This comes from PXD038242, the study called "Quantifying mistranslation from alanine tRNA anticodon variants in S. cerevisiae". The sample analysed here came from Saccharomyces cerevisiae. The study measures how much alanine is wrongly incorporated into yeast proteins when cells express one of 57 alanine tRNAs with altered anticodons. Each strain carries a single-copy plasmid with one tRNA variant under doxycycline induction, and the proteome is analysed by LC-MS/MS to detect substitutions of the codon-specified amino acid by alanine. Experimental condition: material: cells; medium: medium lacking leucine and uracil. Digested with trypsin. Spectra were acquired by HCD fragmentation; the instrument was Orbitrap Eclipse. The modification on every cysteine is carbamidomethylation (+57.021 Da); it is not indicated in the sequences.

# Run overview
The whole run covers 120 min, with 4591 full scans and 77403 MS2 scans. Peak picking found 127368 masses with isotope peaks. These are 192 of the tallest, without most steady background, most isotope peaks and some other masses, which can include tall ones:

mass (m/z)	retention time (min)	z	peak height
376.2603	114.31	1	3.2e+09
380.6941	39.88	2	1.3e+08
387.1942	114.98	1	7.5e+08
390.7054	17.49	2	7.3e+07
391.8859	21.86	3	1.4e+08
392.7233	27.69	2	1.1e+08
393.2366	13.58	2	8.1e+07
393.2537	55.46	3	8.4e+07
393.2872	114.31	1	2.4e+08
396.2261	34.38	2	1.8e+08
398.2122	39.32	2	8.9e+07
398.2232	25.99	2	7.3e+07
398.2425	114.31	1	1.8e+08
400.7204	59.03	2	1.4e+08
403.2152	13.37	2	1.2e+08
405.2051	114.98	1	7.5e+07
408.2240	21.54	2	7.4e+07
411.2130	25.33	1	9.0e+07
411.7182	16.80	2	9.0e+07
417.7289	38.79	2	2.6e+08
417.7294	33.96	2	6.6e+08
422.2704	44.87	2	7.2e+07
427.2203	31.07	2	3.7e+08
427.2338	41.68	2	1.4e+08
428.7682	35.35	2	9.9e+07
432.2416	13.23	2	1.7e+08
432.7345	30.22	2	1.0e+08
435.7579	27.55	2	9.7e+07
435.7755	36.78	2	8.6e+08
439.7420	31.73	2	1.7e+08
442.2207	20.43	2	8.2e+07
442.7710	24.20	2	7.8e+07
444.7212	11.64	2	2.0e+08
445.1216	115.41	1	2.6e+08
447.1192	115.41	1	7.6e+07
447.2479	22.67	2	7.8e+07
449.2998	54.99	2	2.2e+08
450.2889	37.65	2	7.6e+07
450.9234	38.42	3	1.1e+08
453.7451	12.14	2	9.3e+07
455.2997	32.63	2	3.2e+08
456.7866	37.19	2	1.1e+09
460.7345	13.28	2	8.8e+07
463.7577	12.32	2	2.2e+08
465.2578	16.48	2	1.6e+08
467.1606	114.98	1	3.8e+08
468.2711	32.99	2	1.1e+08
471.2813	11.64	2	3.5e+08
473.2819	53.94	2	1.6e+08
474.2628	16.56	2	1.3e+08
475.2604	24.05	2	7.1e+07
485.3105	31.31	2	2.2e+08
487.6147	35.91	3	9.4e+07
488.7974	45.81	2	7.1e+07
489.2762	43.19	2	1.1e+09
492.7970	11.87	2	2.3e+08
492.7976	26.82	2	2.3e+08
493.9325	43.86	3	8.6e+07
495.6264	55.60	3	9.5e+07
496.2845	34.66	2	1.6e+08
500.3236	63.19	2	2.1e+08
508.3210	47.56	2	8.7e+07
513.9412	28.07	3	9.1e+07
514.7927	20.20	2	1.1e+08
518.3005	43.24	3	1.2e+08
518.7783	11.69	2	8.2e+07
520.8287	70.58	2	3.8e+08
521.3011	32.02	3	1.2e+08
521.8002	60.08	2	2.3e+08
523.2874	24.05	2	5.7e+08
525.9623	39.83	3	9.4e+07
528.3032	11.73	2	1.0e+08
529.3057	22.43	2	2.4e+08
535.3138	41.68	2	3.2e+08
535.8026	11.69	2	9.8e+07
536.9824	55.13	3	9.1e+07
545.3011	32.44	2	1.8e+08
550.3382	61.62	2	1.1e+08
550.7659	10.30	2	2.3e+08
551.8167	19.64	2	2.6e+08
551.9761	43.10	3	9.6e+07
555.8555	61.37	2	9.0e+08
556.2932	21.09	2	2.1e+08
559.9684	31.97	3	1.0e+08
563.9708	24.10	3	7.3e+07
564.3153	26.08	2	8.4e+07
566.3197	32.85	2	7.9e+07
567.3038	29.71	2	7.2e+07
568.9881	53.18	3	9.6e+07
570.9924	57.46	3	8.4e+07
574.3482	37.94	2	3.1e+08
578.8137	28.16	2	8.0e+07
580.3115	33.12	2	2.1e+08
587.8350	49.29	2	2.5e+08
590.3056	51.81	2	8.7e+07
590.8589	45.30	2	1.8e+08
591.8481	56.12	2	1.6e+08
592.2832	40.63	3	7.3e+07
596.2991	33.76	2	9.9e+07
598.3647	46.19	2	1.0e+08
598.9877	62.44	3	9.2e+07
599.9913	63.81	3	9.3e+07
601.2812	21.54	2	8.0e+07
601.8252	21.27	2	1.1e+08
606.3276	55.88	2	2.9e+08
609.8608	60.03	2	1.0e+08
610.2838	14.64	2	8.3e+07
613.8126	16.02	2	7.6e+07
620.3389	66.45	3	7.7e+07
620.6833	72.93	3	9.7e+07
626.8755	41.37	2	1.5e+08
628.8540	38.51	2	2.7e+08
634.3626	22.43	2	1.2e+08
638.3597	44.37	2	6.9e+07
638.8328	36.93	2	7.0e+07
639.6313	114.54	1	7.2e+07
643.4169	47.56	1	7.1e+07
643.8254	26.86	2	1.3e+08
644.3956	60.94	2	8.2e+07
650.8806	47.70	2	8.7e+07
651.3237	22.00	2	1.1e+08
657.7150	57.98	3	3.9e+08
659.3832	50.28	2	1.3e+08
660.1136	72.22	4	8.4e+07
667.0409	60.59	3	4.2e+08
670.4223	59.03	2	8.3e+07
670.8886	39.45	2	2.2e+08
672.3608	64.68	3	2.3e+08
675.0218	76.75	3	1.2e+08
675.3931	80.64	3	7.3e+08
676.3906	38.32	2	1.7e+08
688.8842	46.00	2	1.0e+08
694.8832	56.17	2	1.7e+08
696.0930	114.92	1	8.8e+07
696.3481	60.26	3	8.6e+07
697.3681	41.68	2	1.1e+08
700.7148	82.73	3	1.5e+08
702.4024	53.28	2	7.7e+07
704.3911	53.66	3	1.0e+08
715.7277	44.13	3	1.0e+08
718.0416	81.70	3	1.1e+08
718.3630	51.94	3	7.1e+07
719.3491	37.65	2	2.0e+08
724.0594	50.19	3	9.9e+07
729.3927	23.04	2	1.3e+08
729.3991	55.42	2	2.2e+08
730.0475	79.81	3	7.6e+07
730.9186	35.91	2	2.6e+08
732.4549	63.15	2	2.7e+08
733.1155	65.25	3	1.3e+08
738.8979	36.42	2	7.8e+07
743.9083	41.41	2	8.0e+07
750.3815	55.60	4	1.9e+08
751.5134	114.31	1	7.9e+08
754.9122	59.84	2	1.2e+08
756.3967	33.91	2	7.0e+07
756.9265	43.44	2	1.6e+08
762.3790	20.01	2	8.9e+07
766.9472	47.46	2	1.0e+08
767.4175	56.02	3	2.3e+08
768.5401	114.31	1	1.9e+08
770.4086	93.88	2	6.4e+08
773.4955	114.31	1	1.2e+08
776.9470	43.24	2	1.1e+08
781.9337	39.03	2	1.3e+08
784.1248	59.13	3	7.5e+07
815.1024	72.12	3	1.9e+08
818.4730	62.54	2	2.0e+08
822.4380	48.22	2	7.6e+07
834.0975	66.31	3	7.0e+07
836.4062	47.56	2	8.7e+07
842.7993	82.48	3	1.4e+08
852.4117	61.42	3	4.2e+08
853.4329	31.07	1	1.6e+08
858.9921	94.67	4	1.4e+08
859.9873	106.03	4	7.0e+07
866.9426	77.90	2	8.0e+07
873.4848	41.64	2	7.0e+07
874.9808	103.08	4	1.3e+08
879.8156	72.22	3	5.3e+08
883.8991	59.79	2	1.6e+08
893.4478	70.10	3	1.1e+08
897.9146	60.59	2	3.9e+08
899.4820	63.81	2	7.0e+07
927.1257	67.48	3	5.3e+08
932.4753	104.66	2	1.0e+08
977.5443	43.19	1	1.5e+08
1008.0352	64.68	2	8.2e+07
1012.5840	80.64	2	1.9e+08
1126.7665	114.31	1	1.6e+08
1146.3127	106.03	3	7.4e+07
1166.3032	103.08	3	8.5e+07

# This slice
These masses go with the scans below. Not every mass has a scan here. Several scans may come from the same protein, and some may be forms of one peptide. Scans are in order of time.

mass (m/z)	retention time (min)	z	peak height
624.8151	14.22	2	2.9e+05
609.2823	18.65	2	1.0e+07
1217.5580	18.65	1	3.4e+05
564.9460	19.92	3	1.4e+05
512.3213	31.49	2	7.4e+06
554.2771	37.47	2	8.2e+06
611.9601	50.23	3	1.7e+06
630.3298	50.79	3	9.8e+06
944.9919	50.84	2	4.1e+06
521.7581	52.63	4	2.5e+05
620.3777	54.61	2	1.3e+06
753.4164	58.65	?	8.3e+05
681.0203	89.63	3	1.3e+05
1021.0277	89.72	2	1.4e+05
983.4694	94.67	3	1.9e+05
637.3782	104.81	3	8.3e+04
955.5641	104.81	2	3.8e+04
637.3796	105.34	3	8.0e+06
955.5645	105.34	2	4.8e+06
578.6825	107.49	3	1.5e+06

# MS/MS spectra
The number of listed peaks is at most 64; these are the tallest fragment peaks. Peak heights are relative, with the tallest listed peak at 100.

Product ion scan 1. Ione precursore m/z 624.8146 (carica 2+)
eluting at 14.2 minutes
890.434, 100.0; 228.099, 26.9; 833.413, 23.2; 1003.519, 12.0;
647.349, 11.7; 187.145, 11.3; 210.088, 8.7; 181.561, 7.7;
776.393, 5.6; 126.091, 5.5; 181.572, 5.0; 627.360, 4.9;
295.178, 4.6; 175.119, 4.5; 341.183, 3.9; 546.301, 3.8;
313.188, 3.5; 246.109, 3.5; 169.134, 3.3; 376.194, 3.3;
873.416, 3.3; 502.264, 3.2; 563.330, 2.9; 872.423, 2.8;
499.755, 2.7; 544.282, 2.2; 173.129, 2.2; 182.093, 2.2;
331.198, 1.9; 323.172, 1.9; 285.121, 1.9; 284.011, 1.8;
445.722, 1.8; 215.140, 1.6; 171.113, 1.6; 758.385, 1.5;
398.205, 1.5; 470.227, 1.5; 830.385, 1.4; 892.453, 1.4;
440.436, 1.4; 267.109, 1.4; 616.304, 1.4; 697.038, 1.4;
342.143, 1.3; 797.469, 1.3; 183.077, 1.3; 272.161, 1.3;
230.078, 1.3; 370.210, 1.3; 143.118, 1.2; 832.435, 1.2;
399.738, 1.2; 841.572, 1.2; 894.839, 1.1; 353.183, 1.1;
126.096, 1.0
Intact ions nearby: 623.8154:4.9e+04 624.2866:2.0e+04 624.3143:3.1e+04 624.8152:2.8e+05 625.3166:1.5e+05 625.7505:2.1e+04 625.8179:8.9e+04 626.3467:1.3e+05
Call: GSTIGGETK[+42.0106]NSR, almost certain, 99%
Source protein: 5'-3' exoribonuclease 1 (XRN1, P22147)
Identified fragments: y1 = 175.12; y3 = 376.19; y4 = 546.30; y5 = 647.35; y6 = 776.39; y7 = 833.41; y8 = 890.43; y8++ = 445.72; y9 = 1003.52; y9++ = 502.26; b3 = 246.11; y6-H2O = 758.39; y8-H2O = 872.42; b3-H2O = 228.10; b4-H2O = 341.18; b5-H2O = 398.21; p-NH3++ = 616.30; IG internal = 171.11; TI-CO internal = 187.15; TI internal = 215.14; TK[+42.0106] internal = 272.16; K(ac)-NH3 immonium = 126.09; K(ac) immonium = 143.12

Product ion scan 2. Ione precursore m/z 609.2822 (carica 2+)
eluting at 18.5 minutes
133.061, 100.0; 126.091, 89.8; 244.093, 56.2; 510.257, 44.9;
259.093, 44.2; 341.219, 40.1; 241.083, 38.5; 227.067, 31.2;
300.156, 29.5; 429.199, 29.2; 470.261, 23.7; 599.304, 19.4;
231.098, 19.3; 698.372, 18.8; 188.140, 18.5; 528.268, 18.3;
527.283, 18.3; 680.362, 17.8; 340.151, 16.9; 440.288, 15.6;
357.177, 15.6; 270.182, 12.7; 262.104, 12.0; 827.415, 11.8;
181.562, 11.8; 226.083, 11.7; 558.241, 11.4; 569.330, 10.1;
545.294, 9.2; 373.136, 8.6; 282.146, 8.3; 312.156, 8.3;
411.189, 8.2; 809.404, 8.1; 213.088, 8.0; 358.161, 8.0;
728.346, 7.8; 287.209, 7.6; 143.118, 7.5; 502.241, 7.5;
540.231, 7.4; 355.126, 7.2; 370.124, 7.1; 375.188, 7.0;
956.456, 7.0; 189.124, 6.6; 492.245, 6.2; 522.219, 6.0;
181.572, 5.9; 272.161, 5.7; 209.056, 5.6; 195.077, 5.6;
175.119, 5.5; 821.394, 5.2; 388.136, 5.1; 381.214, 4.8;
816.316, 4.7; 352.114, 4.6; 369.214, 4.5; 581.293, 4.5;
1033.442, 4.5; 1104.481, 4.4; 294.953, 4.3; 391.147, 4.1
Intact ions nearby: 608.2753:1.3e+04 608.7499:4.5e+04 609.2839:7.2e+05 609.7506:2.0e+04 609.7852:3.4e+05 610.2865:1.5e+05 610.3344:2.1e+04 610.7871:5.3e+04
Call: EEVK[+42.0106]K[+42.0106]EEEN, highly likely, 90%
Source protein: Lysine--tRNA ligase, cytoplasmic (KRS1, P15180)
Identified fragments: y1 = 133.06; y2 = 262.10; y3 = 391.15; b2 = 259.09; b3 = 358.16; b4 = 528.27; b5 = 698.37; b6 = 827.42; b7 = 956.46; y2-H2O = 244.09; y3-H2O = 373.14; b2-H2O = 241.08; b3-H2O = 340.15; b4-H2O = 510.26; b5-H2O = 680.36; b6-H2O = 809.40; a2 = 231.10; VK[+42.0106] internal = 270.18; K[+42.0106]E-CO internal = 272.16; K[+42.0106]E-H2O internal = 282.15; K[+42.0106]E internal = 300.16; K[+42.0106]K[+42.0106] internal = 341.22; EEE-H2O internal = 370.12; EEE internal = 388.14; K[+42.0106]EE-H2O internal = 411.19; K[+42.0106]EE internal = 429.20; VK[+42.0106]K[+42.0106] internal = 440.29; K[+42.0106]K[+42.0106]E internal = 470.26; K[+42.0106]EEE internal = 558.24; EVK[+42.0106]K[+42.0106] internal = 569.33; K[+42.0106]K[+42.0106]EE internal = 599.30; K(ac)-NH3 immonium = 126.09; K(ac) immonium = 143.12

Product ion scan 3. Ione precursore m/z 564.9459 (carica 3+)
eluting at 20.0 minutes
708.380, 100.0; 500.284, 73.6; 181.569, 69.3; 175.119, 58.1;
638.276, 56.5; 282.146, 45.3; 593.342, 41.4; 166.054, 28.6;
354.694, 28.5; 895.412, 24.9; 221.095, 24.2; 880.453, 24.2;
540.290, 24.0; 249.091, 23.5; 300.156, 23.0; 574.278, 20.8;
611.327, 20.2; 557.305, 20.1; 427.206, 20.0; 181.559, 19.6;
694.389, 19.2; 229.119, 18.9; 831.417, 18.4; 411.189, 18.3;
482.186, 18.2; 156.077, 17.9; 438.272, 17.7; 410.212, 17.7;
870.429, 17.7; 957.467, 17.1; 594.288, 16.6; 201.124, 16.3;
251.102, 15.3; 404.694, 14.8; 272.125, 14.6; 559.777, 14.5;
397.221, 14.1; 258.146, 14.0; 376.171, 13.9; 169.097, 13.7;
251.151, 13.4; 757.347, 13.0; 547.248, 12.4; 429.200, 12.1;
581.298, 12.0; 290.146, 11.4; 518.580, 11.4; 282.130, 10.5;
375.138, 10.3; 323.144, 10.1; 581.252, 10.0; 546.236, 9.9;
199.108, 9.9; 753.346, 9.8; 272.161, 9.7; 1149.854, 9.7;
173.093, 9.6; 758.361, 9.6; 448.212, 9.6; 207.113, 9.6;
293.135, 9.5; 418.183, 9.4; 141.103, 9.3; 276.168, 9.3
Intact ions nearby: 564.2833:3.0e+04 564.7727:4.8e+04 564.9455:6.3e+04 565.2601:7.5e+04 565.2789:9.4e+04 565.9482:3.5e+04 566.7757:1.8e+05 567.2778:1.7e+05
Call: EK[+42.0106]EK[+42.0106]EEQPALHDR, highly likely, 85%
Source protein: Protein HPH1 (FRT1, Q99332)
Identified fragments: y1 = 175.12; y2 = 290.15; y3 = 427.21; y4 = 540.29; y5 = 611.33; y6 = 708.38; y6++ = 354.69; b2 = 300.16; b3 = 429.20; y7-NH3++ = 410.21; b2-H2O = 282.15; b3-H2O = 411.19; b4-H2O = 581.30; a2 = 272.16

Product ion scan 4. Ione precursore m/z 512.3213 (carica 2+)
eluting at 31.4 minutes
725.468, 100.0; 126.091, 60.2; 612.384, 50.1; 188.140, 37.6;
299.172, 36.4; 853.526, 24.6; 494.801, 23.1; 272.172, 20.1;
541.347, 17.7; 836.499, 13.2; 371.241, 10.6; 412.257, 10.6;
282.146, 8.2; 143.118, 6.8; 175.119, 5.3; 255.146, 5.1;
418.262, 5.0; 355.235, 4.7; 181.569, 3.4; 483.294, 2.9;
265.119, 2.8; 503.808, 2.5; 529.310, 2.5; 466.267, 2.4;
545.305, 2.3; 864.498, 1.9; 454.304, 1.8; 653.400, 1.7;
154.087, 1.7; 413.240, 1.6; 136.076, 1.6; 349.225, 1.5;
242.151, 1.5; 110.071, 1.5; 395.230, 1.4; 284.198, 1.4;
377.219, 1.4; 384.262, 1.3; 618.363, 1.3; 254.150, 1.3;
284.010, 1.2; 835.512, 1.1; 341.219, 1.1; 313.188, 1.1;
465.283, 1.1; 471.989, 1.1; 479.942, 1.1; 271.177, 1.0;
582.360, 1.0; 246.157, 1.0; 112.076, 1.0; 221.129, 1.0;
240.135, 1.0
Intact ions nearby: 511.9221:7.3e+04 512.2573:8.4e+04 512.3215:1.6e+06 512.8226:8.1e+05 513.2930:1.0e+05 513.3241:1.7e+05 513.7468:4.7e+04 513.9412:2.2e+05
Call: K[+42.0106]QLAK[+42.0106]VPR, highly likely, 90%
Source protein: 5'-3' exoribonuclease 1 (XRN1, P22147)
Identified fragments: y1 = 175.12; y2 = 272.17; y3 = 371.24; y4 = 541.35; y4++ = 271.18; y5 = 612.38; y6 = 725.47; y7 = 853.53; b2 = 299.17; b3 = 412.26; b4 = 483.29; b4++ = 242.15; b5 = 653.40; y2-NH3 = 255.15; y7-NH3 = 836.50; b2-NH3 = 282.15; b3-NH3 = 395.23; b4-H2O = 465.28; b4-NH3 = 466.27; a1 = 143.12; a3 = 384.26; p-NH3++ = 503.81; QLA internal = 313.19; AK[+42.0106]V internal = 341.22; LAK[+42.0106] internal = 355.24; LAK[+42.0106]V internal = 454.30; K(ac)-NH3 immonium = 126.09

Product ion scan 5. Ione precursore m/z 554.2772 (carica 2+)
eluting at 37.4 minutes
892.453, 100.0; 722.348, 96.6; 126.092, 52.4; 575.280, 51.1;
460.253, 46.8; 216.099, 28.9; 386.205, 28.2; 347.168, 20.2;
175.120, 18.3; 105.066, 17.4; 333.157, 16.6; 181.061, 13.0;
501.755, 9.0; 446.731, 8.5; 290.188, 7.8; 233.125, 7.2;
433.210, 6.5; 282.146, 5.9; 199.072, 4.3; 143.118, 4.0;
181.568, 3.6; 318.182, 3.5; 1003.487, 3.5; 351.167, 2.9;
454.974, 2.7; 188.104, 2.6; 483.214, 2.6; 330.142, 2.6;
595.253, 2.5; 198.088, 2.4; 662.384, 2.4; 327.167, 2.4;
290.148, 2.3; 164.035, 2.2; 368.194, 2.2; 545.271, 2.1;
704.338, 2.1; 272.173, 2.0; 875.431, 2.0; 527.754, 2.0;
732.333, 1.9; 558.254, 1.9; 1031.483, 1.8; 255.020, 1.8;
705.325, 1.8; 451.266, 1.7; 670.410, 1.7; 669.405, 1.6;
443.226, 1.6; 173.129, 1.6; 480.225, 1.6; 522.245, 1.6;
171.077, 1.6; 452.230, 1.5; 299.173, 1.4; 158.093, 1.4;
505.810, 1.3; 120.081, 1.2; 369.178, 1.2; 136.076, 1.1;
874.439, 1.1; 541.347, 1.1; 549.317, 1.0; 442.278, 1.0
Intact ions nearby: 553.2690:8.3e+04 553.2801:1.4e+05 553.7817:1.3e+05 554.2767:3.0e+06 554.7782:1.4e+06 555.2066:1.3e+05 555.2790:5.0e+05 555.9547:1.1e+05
Call: SQK[+42.0106]FDLGDR, almost certain, 99%
Source protein: 5'-3' exoribonuclease 1 (XRN1, P22147)
Identified fragments: y1 = 175.12; y2 = 290.15; y3 = 347.17; y4 = 460.25; y5 = 575.28; y6 = 722.35; y7 = 892.45; y7++ = 446.73; b2 = 216.10; b3 = 386.21; y1-NH3 = 158.09; y3-NH3 = 330.14; y4-NH3 = 443.23; y5-NH3 = 558.25; y6-H2O = 704.34; y6-NH3 = 705.33; y7-H2O = 874.44; y7-NH3 = 875.43; y8-NH3 = 1003.49; y8-H2O++ = 501.76; b2-H2O = 198.09; b2-NH3 = 199.07; b3-H2O = 368.19; b3-NH3 = 369.18; a2 = 188.10; p-H2O++ = 545.27; K[+42.0106]F-CO internal = 290.19; QK[+42.0106] internal = 299.17; K[+42.0106]F internal = 318.18; K[+42.0106]FD internal = 433.21; F immonium = 120.08; K(ac)-NH3 immonium = 126.09; K(ac) immonium = 143.12

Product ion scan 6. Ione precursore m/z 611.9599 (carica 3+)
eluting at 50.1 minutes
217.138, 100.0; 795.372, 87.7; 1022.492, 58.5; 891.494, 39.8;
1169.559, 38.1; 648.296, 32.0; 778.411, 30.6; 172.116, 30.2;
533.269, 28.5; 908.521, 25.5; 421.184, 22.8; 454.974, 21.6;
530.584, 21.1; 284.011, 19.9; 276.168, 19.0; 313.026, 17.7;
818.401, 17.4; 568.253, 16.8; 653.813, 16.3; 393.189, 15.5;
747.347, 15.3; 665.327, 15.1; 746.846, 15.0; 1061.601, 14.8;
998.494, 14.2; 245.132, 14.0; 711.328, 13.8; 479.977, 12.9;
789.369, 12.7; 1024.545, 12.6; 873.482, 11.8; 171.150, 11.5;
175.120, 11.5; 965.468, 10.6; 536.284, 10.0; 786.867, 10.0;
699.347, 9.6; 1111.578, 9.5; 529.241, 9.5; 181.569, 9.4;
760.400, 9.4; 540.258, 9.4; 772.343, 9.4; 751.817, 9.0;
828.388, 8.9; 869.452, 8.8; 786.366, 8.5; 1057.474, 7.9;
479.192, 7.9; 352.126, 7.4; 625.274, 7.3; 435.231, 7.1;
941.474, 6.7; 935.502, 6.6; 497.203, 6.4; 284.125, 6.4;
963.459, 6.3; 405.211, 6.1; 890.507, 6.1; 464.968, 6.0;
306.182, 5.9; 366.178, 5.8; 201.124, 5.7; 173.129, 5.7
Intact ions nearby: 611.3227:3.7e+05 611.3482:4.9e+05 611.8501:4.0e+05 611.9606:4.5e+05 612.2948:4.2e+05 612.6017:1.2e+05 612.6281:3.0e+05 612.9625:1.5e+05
Call: MLPADHFGFK[+42.0106]DQETR, almost certain, 99%
Source protein: Lysine--tRNA ligase, cytoplasmic (KRS1, P15180)
Identified fragments: y1 = 175.12; y2 = 276.17; y3 = 405.21; y4 = 533.27; y5 = 648.30; y6 = 818.40; y7 = 965.47; y8 = 1022.49; y9 = 1169.56; y10++ = 653.81; y11++ = 711.33; y12++ = 746.85; y13++ = 795.37; y13+++ = 530.58; b2 = 245.13; y13-H2O++ = 786.37; a2 = 217.14; PAD internal = 284.13; PADH internal = 421.18; PADHF internal = 568.25; PADHFG internal = 625.27; y12++ 13C = 747.35; y13-H2O++ 13C = 786.87

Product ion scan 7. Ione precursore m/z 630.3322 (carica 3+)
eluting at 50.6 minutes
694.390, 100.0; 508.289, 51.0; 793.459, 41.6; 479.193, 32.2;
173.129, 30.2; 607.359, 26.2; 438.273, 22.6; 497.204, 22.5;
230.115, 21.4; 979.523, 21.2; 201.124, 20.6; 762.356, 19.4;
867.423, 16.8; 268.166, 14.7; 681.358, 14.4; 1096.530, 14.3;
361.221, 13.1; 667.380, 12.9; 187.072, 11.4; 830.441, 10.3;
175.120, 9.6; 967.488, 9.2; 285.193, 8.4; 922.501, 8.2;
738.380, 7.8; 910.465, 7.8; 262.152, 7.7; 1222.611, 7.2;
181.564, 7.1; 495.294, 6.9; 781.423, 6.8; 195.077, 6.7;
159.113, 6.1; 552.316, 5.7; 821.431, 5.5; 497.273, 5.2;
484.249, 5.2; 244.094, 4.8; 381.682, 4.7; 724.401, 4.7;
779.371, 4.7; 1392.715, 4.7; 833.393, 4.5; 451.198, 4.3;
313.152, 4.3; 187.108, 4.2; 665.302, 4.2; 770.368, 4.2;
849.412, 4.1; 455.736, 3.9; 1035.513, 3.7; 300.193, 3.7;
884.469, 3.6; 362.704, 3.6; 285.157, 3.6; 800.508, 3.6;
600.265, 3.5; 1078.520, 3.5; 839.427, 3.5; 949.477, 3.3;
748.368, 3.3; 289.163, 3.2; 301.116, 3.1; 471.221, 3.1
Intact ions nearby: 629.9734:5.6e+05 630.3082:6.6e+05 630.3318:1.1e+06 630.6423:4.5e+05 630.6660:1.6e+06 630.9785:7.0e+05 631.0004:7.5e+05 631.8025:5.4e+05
Call: TQPK[+42.0106]K[+42.0106]GGEGEVSVFVSR, about even, 55%
Source protein: Lysine--tRNA ligase, cytoplasmic (KRS1, P15180), if the peptide is right
Identified fragments: y1 = 175.12; y2 = 262.15; y3 = 361.22; y4 = 508.29; y5 = 607.36; y6 = 694.39; y7 = 793.46; y8 = 922.50; y9 = 979.52; y12 = 1222.61; y13 = 1392.72; y15++ = 830.44; b2 = 230.12; b4 = 497.27; b5 = 667.38; b6 = 724.40; b6++ = 362.70; b7 = 781.42; b8 = 910.47; b8++ = 455.74; b9 = 967.49; b9++ = 484.25; b10 = 1096.53; y15-H2O++ = 821.43; b9-H2O = 949.48; b10-H2O = 1078.52; VS-CO internal = 159.11; GE internal = 187.07; VS internal = 187.11; GGE internal = 244.09; PK[+42.0106] internal = 268.17; K[+42.0106]GG internal = 285.16; GGEG internal = 301.12; PK[+42.0106]K[+42.0106] internal = 438.27; PK[+42.0106]K[+42.0106]G internal = 495.29; PK[+42.0106]K[+42.0106]GG internal = 552.32; PK[+42.0106]K[+42.0106]GGE internal = 681.36

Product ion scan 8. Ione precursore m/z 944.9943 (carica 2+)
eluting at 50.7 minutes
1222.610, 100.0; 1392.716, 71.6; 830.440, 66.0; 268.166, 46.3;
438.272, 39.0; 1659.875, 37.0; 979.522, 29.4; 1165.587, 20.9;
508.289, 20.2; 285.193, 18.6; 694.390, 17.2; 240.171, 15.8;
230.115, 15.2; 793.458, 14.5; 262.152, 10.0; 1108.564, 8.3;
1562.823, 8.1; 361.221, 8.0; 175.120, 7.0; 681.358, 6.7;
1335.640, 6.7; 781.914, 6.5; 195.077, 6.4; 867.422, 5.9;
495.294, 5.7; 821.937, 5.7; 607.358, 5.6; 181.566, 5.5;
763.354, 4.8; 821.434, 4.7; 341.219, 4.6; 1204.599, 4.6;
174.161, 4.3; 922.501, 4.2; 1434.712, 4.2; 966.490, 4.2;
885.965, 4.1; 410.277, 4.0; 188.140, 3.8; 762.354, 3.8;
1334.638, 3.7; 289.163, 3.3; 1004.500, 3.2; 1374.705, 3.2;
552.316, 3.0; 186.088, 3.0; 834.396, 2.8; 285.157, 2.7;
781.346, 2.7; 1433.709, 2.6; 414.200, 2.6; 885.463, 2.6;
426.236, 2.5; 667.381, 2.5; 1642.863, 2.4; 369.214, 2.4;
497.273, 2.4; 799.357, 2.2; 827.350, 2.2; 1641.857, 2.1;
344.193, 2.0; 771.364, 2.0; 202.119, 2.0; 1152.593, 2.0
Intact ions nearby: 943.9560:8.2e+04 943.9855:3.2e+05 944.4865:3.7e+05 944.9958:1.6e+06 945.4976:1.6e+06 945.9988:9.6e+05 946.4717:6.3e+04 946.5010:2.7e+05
Call: TQPK[+42.0106]K[+42.0106]GGEGEVSVFVSR, highly likely, 90%
Source protein: Lysine--tRNA ligase, cytoplasmic (KRS1, P15180)
Identified fragments: y1 = 175.12; y2 = 262.15; y3 = 361.22; y4 = 508.29; y5 = 607.36; y6 = 694.39; y7 = 793.46; y8 = 922.50; y9 = 979.52; y10 = 1108.56; y11 = 1165.59; y12 = 1222.61; y13 = 1392.72; y14 = 1562.82; y14++ = 781.91; y15 = 1659.88; y15++ = 830.44; b2 = 230.12; b4 = 497.27; b5 = 667.38; y3-NH3 = 344.19; y12-H2O = 1204.60; y13-H2O = 1374.71; y15-H2O = 1641.86; y15-NH3 = 1642.86; y15-H2O++ = 821.43; y16-H2O++ = 885.46; y16-NH3++ = 885.97; a2 = 202.12; PK[+42.0106]-CO internal = 240.17; PK[+42.0106] internal = 268.17; K[+42.0106]GG internal = 285.16; K[+42.0106]K[+42.0106] internal = 341.22; K[+42.0106]GGE internal = 414.20; PK[+42.0106]K[+42.0106] internal = 438.27; PK[+42.0106]K[+42.0106]G internal = 495.29; PK[+42.0106]K[+42.0106]GG internal = 552.32; PK[+42.0106]K[+42.0106]GGE internal = 681.36; y15-H2O++ 13C = 821.94

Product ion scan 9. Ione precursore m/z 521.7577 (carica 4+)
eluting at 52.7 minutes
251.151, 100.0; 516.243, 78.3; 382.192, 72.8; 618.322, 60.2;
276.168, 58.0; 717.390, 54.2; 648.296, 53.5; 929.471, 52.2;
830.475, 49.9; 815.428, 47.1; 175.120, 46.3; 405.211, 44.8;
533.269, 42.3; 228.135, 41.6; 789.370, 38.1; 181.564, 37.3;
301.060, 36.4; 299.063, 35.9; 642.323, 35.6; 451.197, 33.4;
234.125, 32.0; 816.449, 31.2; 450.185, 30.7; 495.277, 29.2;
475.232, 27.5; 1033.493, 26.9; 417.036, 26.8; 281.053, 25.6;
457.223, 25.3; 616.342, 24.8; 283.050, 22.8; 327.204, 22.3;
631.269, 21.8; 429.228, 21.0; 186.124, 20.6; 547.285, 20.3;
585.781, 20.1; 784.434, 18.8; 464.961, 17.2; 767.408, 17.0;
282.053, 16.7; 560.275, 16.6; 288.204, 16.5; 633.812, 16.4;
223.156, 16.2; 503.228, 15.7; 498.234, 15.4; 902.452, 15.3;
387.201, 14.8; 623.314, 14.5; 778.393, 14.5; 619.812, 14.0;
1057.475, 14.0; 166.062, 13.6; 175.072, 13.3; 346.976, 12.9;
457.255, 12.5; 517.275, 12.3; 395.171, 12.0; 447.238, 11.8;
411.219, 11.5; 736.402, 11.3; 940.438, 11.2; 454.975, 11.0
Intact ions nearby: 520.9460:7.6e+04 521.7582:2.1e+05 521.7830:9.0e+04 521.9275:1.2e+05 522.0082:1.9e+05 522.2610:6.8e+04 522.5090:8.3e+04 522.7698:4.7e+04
Against scan 6, this peptide measures about 250.14 Da heavier. Shared peaks include scan 6's y1, y2, y3, y4 and y5. Shifted by that mass: that scan's b2 to 495.28 (b4 here).
Call: LHMLPADHFGFK[+42.0106]DQETR, almost certain, 99%
Source protein: Lysine--tRNA ligase, cytoplasmic (KRS1, P15180)
Identified fragments: y1 = 175.12; y2 = 276.17; y3 = 405.21; y4 = 533.27; y5 = 648.30; y12+++ = 498.23; b2 = 251.15; b3 = 382.19; b4 = 495.28; b7 = 778.39; b10++ = 560.28; b11++ = 633.81; y3-H2O = 387.20; y4-NH3 = 516.24; y5-NH3 = 631.27; a2 = 223.16

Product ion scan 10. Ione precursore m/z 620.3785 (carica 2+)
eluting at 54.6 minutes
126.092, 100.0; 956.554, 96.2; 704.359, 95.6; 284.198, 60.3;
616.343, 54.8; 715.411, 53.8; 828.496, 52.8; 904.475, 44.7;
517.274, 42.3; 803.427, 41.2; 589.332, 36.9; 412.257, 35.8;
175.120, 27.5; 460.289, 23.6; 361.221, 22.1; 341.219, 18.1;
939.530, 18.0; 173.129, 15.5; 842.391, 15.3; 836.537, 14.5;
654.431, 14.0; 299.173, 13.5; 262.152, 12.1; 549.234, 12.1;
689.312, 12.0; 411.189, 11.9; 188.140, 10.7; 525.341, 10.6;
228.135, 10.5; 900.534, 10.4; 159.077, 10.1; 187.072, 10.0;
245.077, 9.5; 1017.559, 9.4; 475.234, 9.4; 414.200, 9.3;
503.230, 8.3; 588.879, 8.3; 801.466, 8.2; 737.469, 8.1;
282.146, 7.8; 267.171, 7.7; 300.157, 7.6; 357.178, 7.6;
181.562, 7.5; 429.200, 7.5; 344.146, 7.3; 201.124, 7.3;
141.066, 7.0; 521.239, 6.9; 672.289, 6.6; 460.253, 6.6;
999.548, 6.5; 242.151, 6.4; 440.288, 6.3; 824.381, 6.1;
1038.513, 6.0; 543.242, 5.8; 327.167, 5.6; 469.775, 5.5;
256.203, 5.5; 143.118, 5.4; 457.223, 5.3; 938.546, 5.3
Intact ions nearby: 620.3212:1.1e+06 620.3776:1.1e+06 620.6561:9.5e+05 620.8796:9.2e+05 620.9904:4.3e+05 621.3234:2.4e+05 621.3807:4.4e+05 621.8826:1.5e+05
Call: LK[+42.0106]QLVVGGLDR, almost certain, 99%
Source protein: Lysine--tRNA ligase, cytoplasmic (KRS1, P15180)
Identified fragments: y1 = 175.12; y4 = 460.25; y5 = 517.27; y6 = 616.34; y7 = 715.41; y8 = 828.50; y9 = 956.55; b2 = 284.20; b3 = 412.26; b4 = 525.34; y9-H2O = 938.55; y9-NH3 = 939.53; y9-H2O++ = 469.78; b2-NH3 = 267.17; a2 = 256.20; GGL internal = 228.14; QLV internal = 341.22; QLVV internal = 440.29; K(ac)-NH3 immonium = 126.09; K(ac) immonium = 143.12

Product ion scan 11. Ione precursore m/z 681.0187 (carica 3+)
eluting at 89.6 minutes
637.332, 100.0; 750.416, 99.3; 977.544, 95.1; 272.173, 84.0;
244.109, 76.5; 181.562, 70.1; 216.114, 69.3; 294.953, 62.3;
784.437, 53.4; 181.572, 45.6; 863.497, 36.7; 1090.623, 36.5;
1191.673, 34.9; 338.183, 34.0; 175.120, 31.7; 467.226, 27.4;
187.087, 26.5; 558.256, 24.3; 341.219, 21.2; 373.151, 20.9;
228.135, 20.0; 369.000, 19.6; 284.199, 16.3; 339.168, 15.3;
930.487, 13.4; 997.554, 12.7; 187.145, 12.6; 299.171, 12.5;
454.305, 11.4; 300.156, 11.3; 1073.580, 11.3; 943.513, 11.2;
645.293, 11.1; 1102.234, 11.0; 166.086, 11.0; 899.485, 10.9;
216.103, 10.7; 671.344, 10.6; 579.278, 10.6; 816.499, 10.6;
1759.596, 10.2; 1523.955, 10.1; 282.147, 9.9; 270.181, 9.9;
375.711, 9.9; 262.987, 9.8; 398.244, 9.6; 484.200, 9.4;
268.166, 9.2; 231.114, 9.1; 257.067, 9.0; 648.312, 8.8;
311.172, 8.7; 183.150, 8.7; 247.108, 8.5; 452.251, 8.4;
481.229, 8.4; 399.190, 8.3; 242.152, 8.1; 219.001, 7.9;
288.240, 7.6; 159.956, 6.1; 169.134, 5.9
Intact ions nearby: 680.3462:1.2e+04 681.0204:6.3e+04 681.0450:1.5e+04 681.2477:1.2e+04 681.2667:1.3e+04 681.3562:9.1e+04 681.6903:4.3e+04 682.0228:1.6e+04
Call: GWEYSNLTLNLLK[+42.0106]EYR, almost certain, 99%
Source protein: 5'-3' exoribonuclease 1 (XRN1, P22147)
Identified fragments: y1 = 175.12; y2 = 338.18; y3 = 467.23; y4 = 637.33; y5 = 750.42; y5++ = 375.71; y6 = 863.50; y7 = 977.54; y8 = 1090.62; y9 = 1191.67; b2 = 244.11; b3 = 373.15; a2 = 216.11; NL internal = 228.14; K[+42.0106]E-H2O internal = 282.15; LK[+42.0106] internal = 284.20; K[+42.0106]E internal = 300.16; LNL internal = 341.22; LNLL internal = 454.31

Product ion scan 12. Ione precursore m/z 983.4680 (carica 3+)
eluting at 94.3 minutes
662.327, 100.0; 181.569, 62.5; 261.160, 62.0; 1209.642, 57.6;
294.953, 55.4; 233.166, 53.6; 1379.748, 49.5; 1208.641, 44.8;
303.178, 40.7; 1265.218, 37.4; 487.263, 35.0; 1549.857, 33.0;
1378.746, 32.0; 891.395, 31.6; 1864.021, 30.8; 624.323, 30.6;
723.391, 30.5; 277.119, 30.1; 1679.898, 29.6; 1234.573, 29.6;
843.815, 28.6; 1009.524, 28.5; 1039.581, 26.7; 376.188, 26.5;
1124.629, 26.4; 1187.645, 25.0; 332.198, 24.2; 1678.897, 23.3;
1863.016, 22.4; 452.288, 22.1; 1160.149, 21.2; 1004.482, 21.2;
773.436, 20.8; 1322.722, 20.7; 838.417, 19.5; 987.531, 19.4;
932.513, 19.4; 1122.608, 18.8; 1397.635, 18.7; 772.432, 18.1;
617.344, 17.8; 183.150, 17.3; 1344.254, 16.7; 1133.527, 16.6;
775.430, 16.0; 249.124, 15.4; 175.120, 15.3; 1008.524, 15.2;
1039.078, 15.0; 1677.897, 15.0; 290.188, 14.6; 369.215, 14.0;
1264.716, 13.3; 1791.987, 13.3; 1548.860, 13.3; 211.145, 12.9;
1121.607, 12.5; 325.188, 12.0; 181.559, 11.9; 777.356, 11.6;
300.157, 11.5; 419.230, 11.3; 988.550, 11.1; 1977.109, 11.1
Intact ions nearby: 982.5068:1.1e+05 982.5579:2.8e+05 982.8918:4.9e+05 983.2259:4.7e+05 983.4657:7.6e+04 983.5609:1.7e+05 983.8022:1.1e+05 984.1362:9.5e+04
Call: FEVFVATK[+42.0106]EICNAYTELNDPFDQR, highly likely, 90%
Source protein: Lysine--tRNA ligase, cytoplasmic (KRS1, P15180)
Identified fragments: y1 = 175.12; y2 = 303.18; y5 = 662.33; y6 = 777.36; y7 = 891.40; y8 = 1004.48; y9 = 1133.53; y10 = 1234.57; y11 = 1397.64; b2 = 277.12; b3 = 376.19; a2 = 249.12; FVAT internal = 419.23

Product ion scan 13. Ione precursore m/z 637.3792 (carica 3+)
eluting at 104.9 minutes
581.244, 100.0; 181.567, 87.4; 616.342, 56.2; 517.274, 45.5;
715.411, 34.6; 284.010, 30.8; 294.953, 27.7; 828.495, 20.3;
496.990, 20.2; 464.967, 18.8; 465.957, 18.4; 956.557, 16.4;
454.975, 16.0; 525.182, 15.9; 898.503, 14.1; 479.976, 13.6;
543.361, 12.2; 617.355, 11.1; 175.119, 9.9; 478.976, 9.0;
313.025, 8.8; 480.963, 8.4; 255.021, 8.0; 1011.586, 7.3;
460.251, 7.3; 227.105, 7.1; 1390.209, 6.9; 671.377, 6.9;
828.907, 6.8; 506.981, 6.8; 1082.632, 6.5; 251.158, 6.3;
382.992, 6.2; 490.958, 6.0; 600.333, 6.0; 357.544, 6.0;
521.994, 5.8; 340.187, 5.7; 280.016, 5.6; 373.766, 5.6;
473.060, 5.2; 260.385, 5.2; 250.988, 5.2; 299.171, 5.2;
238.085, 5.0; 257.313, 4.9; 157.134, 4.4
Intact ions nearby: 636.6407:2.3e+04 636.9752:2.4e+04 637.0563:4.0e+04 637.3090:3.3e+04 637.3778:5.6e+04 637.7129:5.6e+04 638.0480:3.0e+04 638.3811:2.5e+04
Relative to scan 10, this peptide measures about 670.37 Da heavier. Shared peaks include that scan's y1, y4, y5, y6, y7, y8 and y9. Moved by the same mass: that scan's b3 to 1082.63 (b9 here).
Call: IAPELFLK[+42.0106]QLVVGGLDR, almost certain, 99%
Source protein: Lysine--tRNA ligase, cytoplasmic (KRS1, P15180)
Identified fragments: y1 = 175.12; y4 = 460.25; y5 = 517.27; y6 = 616.34; y7 = 715.41; y8 = 828.50; y9 = 956.56; b6 = 671.38; b9 = 1082.63; a2 = 157.13; PEL internal = 340.19

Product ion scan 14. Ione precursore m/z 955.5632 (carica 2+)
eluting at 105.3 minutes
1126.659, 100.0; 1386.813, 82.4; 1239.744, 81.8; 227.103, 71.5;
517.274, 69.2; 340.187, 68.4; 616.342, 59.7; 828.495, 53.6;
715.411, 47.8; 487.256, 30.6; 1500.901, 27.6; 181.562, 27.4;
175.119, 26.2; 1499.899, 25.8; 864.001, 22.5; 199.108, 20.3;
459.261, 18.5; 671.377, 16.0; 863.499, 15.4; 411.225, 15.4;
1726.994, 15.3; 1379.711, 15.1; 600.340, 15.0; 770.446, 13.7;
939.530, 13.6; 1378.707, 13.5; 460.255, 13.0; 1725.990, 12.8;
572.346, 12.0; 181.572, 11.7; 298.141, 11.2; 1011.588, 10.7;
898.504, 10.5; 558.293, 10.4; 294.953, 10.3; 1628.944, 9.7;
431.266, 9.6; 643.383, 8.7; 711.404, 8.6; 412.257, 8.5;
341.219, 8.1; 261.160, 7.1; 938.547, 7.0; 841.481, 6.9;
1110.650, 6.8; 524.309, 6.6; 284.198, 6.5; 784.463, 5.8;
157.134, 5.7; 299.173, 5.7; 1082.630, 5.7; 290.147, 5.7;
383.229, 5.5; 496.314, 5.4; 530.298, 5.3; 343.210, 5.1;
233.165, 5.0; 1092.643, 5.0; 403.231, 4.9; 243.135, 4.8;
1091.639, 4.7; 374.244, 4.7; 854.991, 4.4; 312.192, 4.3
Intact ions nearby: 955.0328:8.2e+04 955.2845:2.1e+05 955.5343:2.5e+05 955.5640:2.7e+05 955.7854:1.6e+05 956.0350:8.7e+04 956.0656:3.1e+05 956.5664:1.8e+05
The same neutral mass as scan 13, at another charge and at about the same time. Recurring here: that scan's b6, b9, y1, y4, y5, y6, y7 and y8.
Call: IAPELFLK[+42.0106]QLVVGGLDR, almost certain, 99%
Source protein: Lysine--tRNA ligase, cytoplasmic (KRS1, P15180)
Identified fragments: y1 = 175.12; y2 = 290.15; y3 = 403.23; y4 = 460.26; y5 = 517.27; y6 = 616.34; y7 = 715.41; y8 = 828.50; y10 = 1126.66; y11 = 1239.74; y12 = 1386.81; y13 = 1499.90; y14 = 1628.94; y15 = 1725.99; y15++ = 863.50; b4 = 411.23; b5 = 524.31; b6 = 671.38; b7 = 784.46; b9 = 1082.63; y9-H2O = 938.55; y9-NH3 = 939.53; y15-NH3++ = 854.99; a2 = 157.13; a4 = 383.23; a5 = 496.31; a6 = 643.38; PE-CO internal = 199.11; PE internal = 227.10; LF-CO internal = 233.17; EL internal = 243.14; LF internal = 261.16; LK[+42.0106] internal = 284.20; APE internal = 298.14; K[+42.0106]Q internal = 299.17; PEL internal = 340.19; QLV internal = 341.22; LFL internal = 374.24; LK[+42.0106]Q internal = 412.26; FLK[+42.0106] internal = 431.27; PELF internal = 487.26; PELFL internal = 600.34; PELFLK[+42.0106] internal = 770.45; y15++ 13C = 864.00; y13 13C = 1500.90; y15 13C = 1726.99

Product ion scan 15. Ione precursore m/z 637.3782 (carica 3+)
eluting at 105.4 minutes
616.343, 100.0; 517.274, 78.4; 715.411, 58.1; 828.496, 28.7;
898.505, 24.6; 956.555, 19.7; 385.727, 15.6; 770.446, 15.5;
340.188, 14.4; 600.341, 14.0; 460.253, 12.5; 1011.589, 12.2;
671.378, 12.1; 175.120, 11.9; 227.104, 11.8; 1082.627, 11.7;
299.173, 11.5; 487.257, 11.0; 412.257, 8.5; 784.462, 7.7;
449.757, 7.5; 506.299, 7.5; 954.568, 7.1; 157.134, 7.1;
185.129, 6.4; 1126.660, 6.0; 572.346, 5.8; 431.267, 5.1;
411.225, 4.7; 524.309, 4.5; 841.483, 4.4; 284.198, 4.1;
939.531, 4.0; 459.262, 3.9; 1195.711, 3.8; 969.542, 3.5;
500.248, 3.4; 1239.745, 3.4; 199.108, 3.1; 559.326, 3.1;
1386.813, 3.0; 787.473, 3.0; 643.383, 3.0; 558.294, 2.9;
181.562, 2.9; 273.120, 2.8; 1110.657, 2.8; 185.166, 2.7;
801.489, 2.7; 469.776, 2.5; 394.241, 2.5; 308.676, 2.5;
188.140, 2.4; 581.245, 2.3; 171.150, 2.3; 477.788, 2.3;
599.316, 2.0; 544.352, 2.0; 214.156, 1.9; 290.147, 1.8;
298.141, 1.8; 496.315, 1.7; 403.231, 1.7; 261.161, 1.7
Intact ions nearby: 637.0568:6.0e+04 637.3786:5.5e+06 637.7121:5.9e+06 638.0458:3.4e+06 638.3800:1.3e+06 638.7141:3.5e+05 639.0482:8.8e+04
The same neutral mass as scan 14, in a different charge state and at about the same time. The peaks in common include scan 14's y4, y5, y6, y7, y8, y10, y11 and y12.
Call: IAPELFLK[+42.0106]QLVVGGLDR, almost certain, 99%
Source protein: Lysine--tRNA ligase, cytoplasmic (KRS1, P15180)
Identified fragments: y1 = 175.12; y2 = 290.15; y3 = 403.23; y4 = 460.25; y5 = 517.27; y6 = 616.34; y6++ = 308.68; y7 = 715.41; y8 = 828.50; y9 = 956.56; y10 = 1126.66; y11 = 1239.75; y12 = 1386.81; b2 = 185.13; b4 = 411.23; b5 = 524.31; b6 = 671.38; b7 = 784.46; b8 = 954.57; b8++ = 477.79; b9 = 1082.63; b10 = 1195.71; y2-NH3 = 273.12; y5-NH3 = 500.25; y6-NH3 = 599.32; y9-NH3 = 939.53; y9-H2O++ = 469.78; b5-H2O = 506.30; a2 = 157.13; a5 = 496.32; a6 = 643.38; PE-CO internal = 199.11; PE internal = 227.10; LF internal = 261.16; LK[+42.0106] internal = 284.20; APE internal = 298.14; K[+42.0106]Q internal = 299.17; PEL internal = 340.19; LK[+42.0106]Q internal = 412.26; FLK[+42.0106] internal = 431.27; PELF internal = 487.26; LFLK[+42.0106] internal = 544.35; FLK[+42.0106]Q internal = 559.33; PELFL internal = 600.34; PELFLK[+42.0106] internal = 770.45

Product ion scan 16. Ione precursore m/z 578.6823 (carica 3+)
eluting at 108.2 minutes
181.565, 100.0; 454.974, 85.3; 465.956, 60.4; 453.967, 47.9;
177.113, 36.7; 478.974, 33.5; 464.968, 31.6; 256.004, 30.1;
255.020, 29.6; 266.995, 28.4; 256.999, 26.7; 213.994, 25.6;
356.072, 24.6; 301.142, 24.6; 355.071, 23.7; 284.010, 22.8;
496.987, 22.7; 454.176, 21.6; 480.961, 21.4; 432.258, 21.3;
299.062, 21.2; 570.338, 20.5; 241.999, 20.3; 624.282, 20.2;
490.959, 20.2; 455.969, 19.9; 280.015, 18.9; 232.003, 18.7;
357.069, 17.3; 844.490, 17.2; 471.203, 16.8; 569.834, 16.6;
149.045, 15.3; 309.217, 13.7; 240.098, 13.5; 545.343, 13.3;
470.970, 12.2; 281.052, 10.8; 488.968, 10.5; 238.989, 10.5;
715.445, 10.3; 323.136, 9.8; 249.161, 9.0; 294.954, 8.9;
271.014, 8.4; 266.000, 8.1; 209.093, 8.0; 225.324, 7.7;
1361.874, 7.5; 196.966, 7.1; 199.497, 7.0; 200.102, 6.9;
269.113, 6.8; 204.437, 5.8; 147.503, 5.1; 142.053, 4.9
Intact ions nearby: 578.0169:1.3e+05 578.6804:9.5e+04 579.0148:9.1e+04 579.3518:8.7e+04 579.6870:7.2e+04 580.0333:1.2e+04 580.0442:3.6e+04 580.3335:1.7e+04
Call: no reliable match

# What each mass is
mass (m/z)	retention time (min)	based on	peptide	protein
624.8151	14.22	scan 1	GSTIGGETK[+42.0106]NSR	XRN1
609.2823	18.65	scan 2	EEVK[+42.0106]K[+42.0106]EEEN	KRS1
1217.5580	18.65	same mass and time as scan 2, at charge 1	EEVK[+42.0106]K[+42.0106]EEEN	KRS1
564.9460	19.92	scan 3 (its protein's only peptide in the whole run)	EK[+42.0106]EK[+42.0106]EEQPALHDR	FRT1 (rests on one peptide)
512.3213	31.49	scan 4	K[+42.0106]QLAK[+42.0106]VPR	XRN1
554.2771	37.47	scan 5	SQK[+42.0106]FDLGDR	XRN1
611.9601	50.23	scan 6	MLPADHFGFK[+42.0106]DQETR	KRS1
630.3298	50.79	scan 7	TQPK[+42.0106]K[+42.0106]GGEGEVSVFVSR (uncertain)	KRS1, if the peptide is right
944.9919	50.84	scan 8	TQPK[+42.0106]K[+42.0106]GGEGEVSVFVSR	KRS1
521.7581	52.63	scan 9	LHMLPADHFGFK[+42.0106]DQETR	KRS1
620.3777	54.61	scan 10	LK[+42.0106]QLVVGGLDR	KRS1
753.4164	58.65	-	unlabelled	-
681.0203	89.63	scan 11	GWEYSNLTLNLLK[+42.0106]EYR	XRN1
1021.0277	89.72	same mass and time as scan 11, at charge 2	GWEYSNLTLNLLK[+42.0106]EYR	XRN1
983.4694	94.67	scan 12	FEVFVATK[+42.0106]EICNAYTELNDPFDQR	KRS1
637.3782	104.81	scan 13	IAPELFLK[+42.0106]QLVVGGLDR	KRS1
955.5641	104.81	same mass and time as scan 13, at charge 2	IAPELFLK[+42.0106]QLVVGGLDR	KRS1
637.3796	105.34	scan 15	IAPELFLK[+42.0106]QLVVGGLDR	KRS1
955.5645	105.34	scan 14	IAPELFLK[+42.0106]QLVVGGLDR	KRS1
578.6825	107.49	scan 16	unlabelled	-

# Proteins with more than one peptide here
- Scans 1, 4, 5 and 11: 4 peptides of 5'-3' exoribonuclease 1 (XRN1, P22147). These scans cover residues 1040-1055, 1140-1147, 1162-1170 and 1482-1493 of its 1528 residues.
- Scans 2, 6, 8, 9, 10, 12, 13, 14 and 15: 7 peptides of Lysine--tRNA ligase, cytoplasmic (KRS1, P15180). These scans cover residues 189-205, 213-229, 301-317, 489-512 and 583-591 of its 591 residues. Scan 7 may belong here too.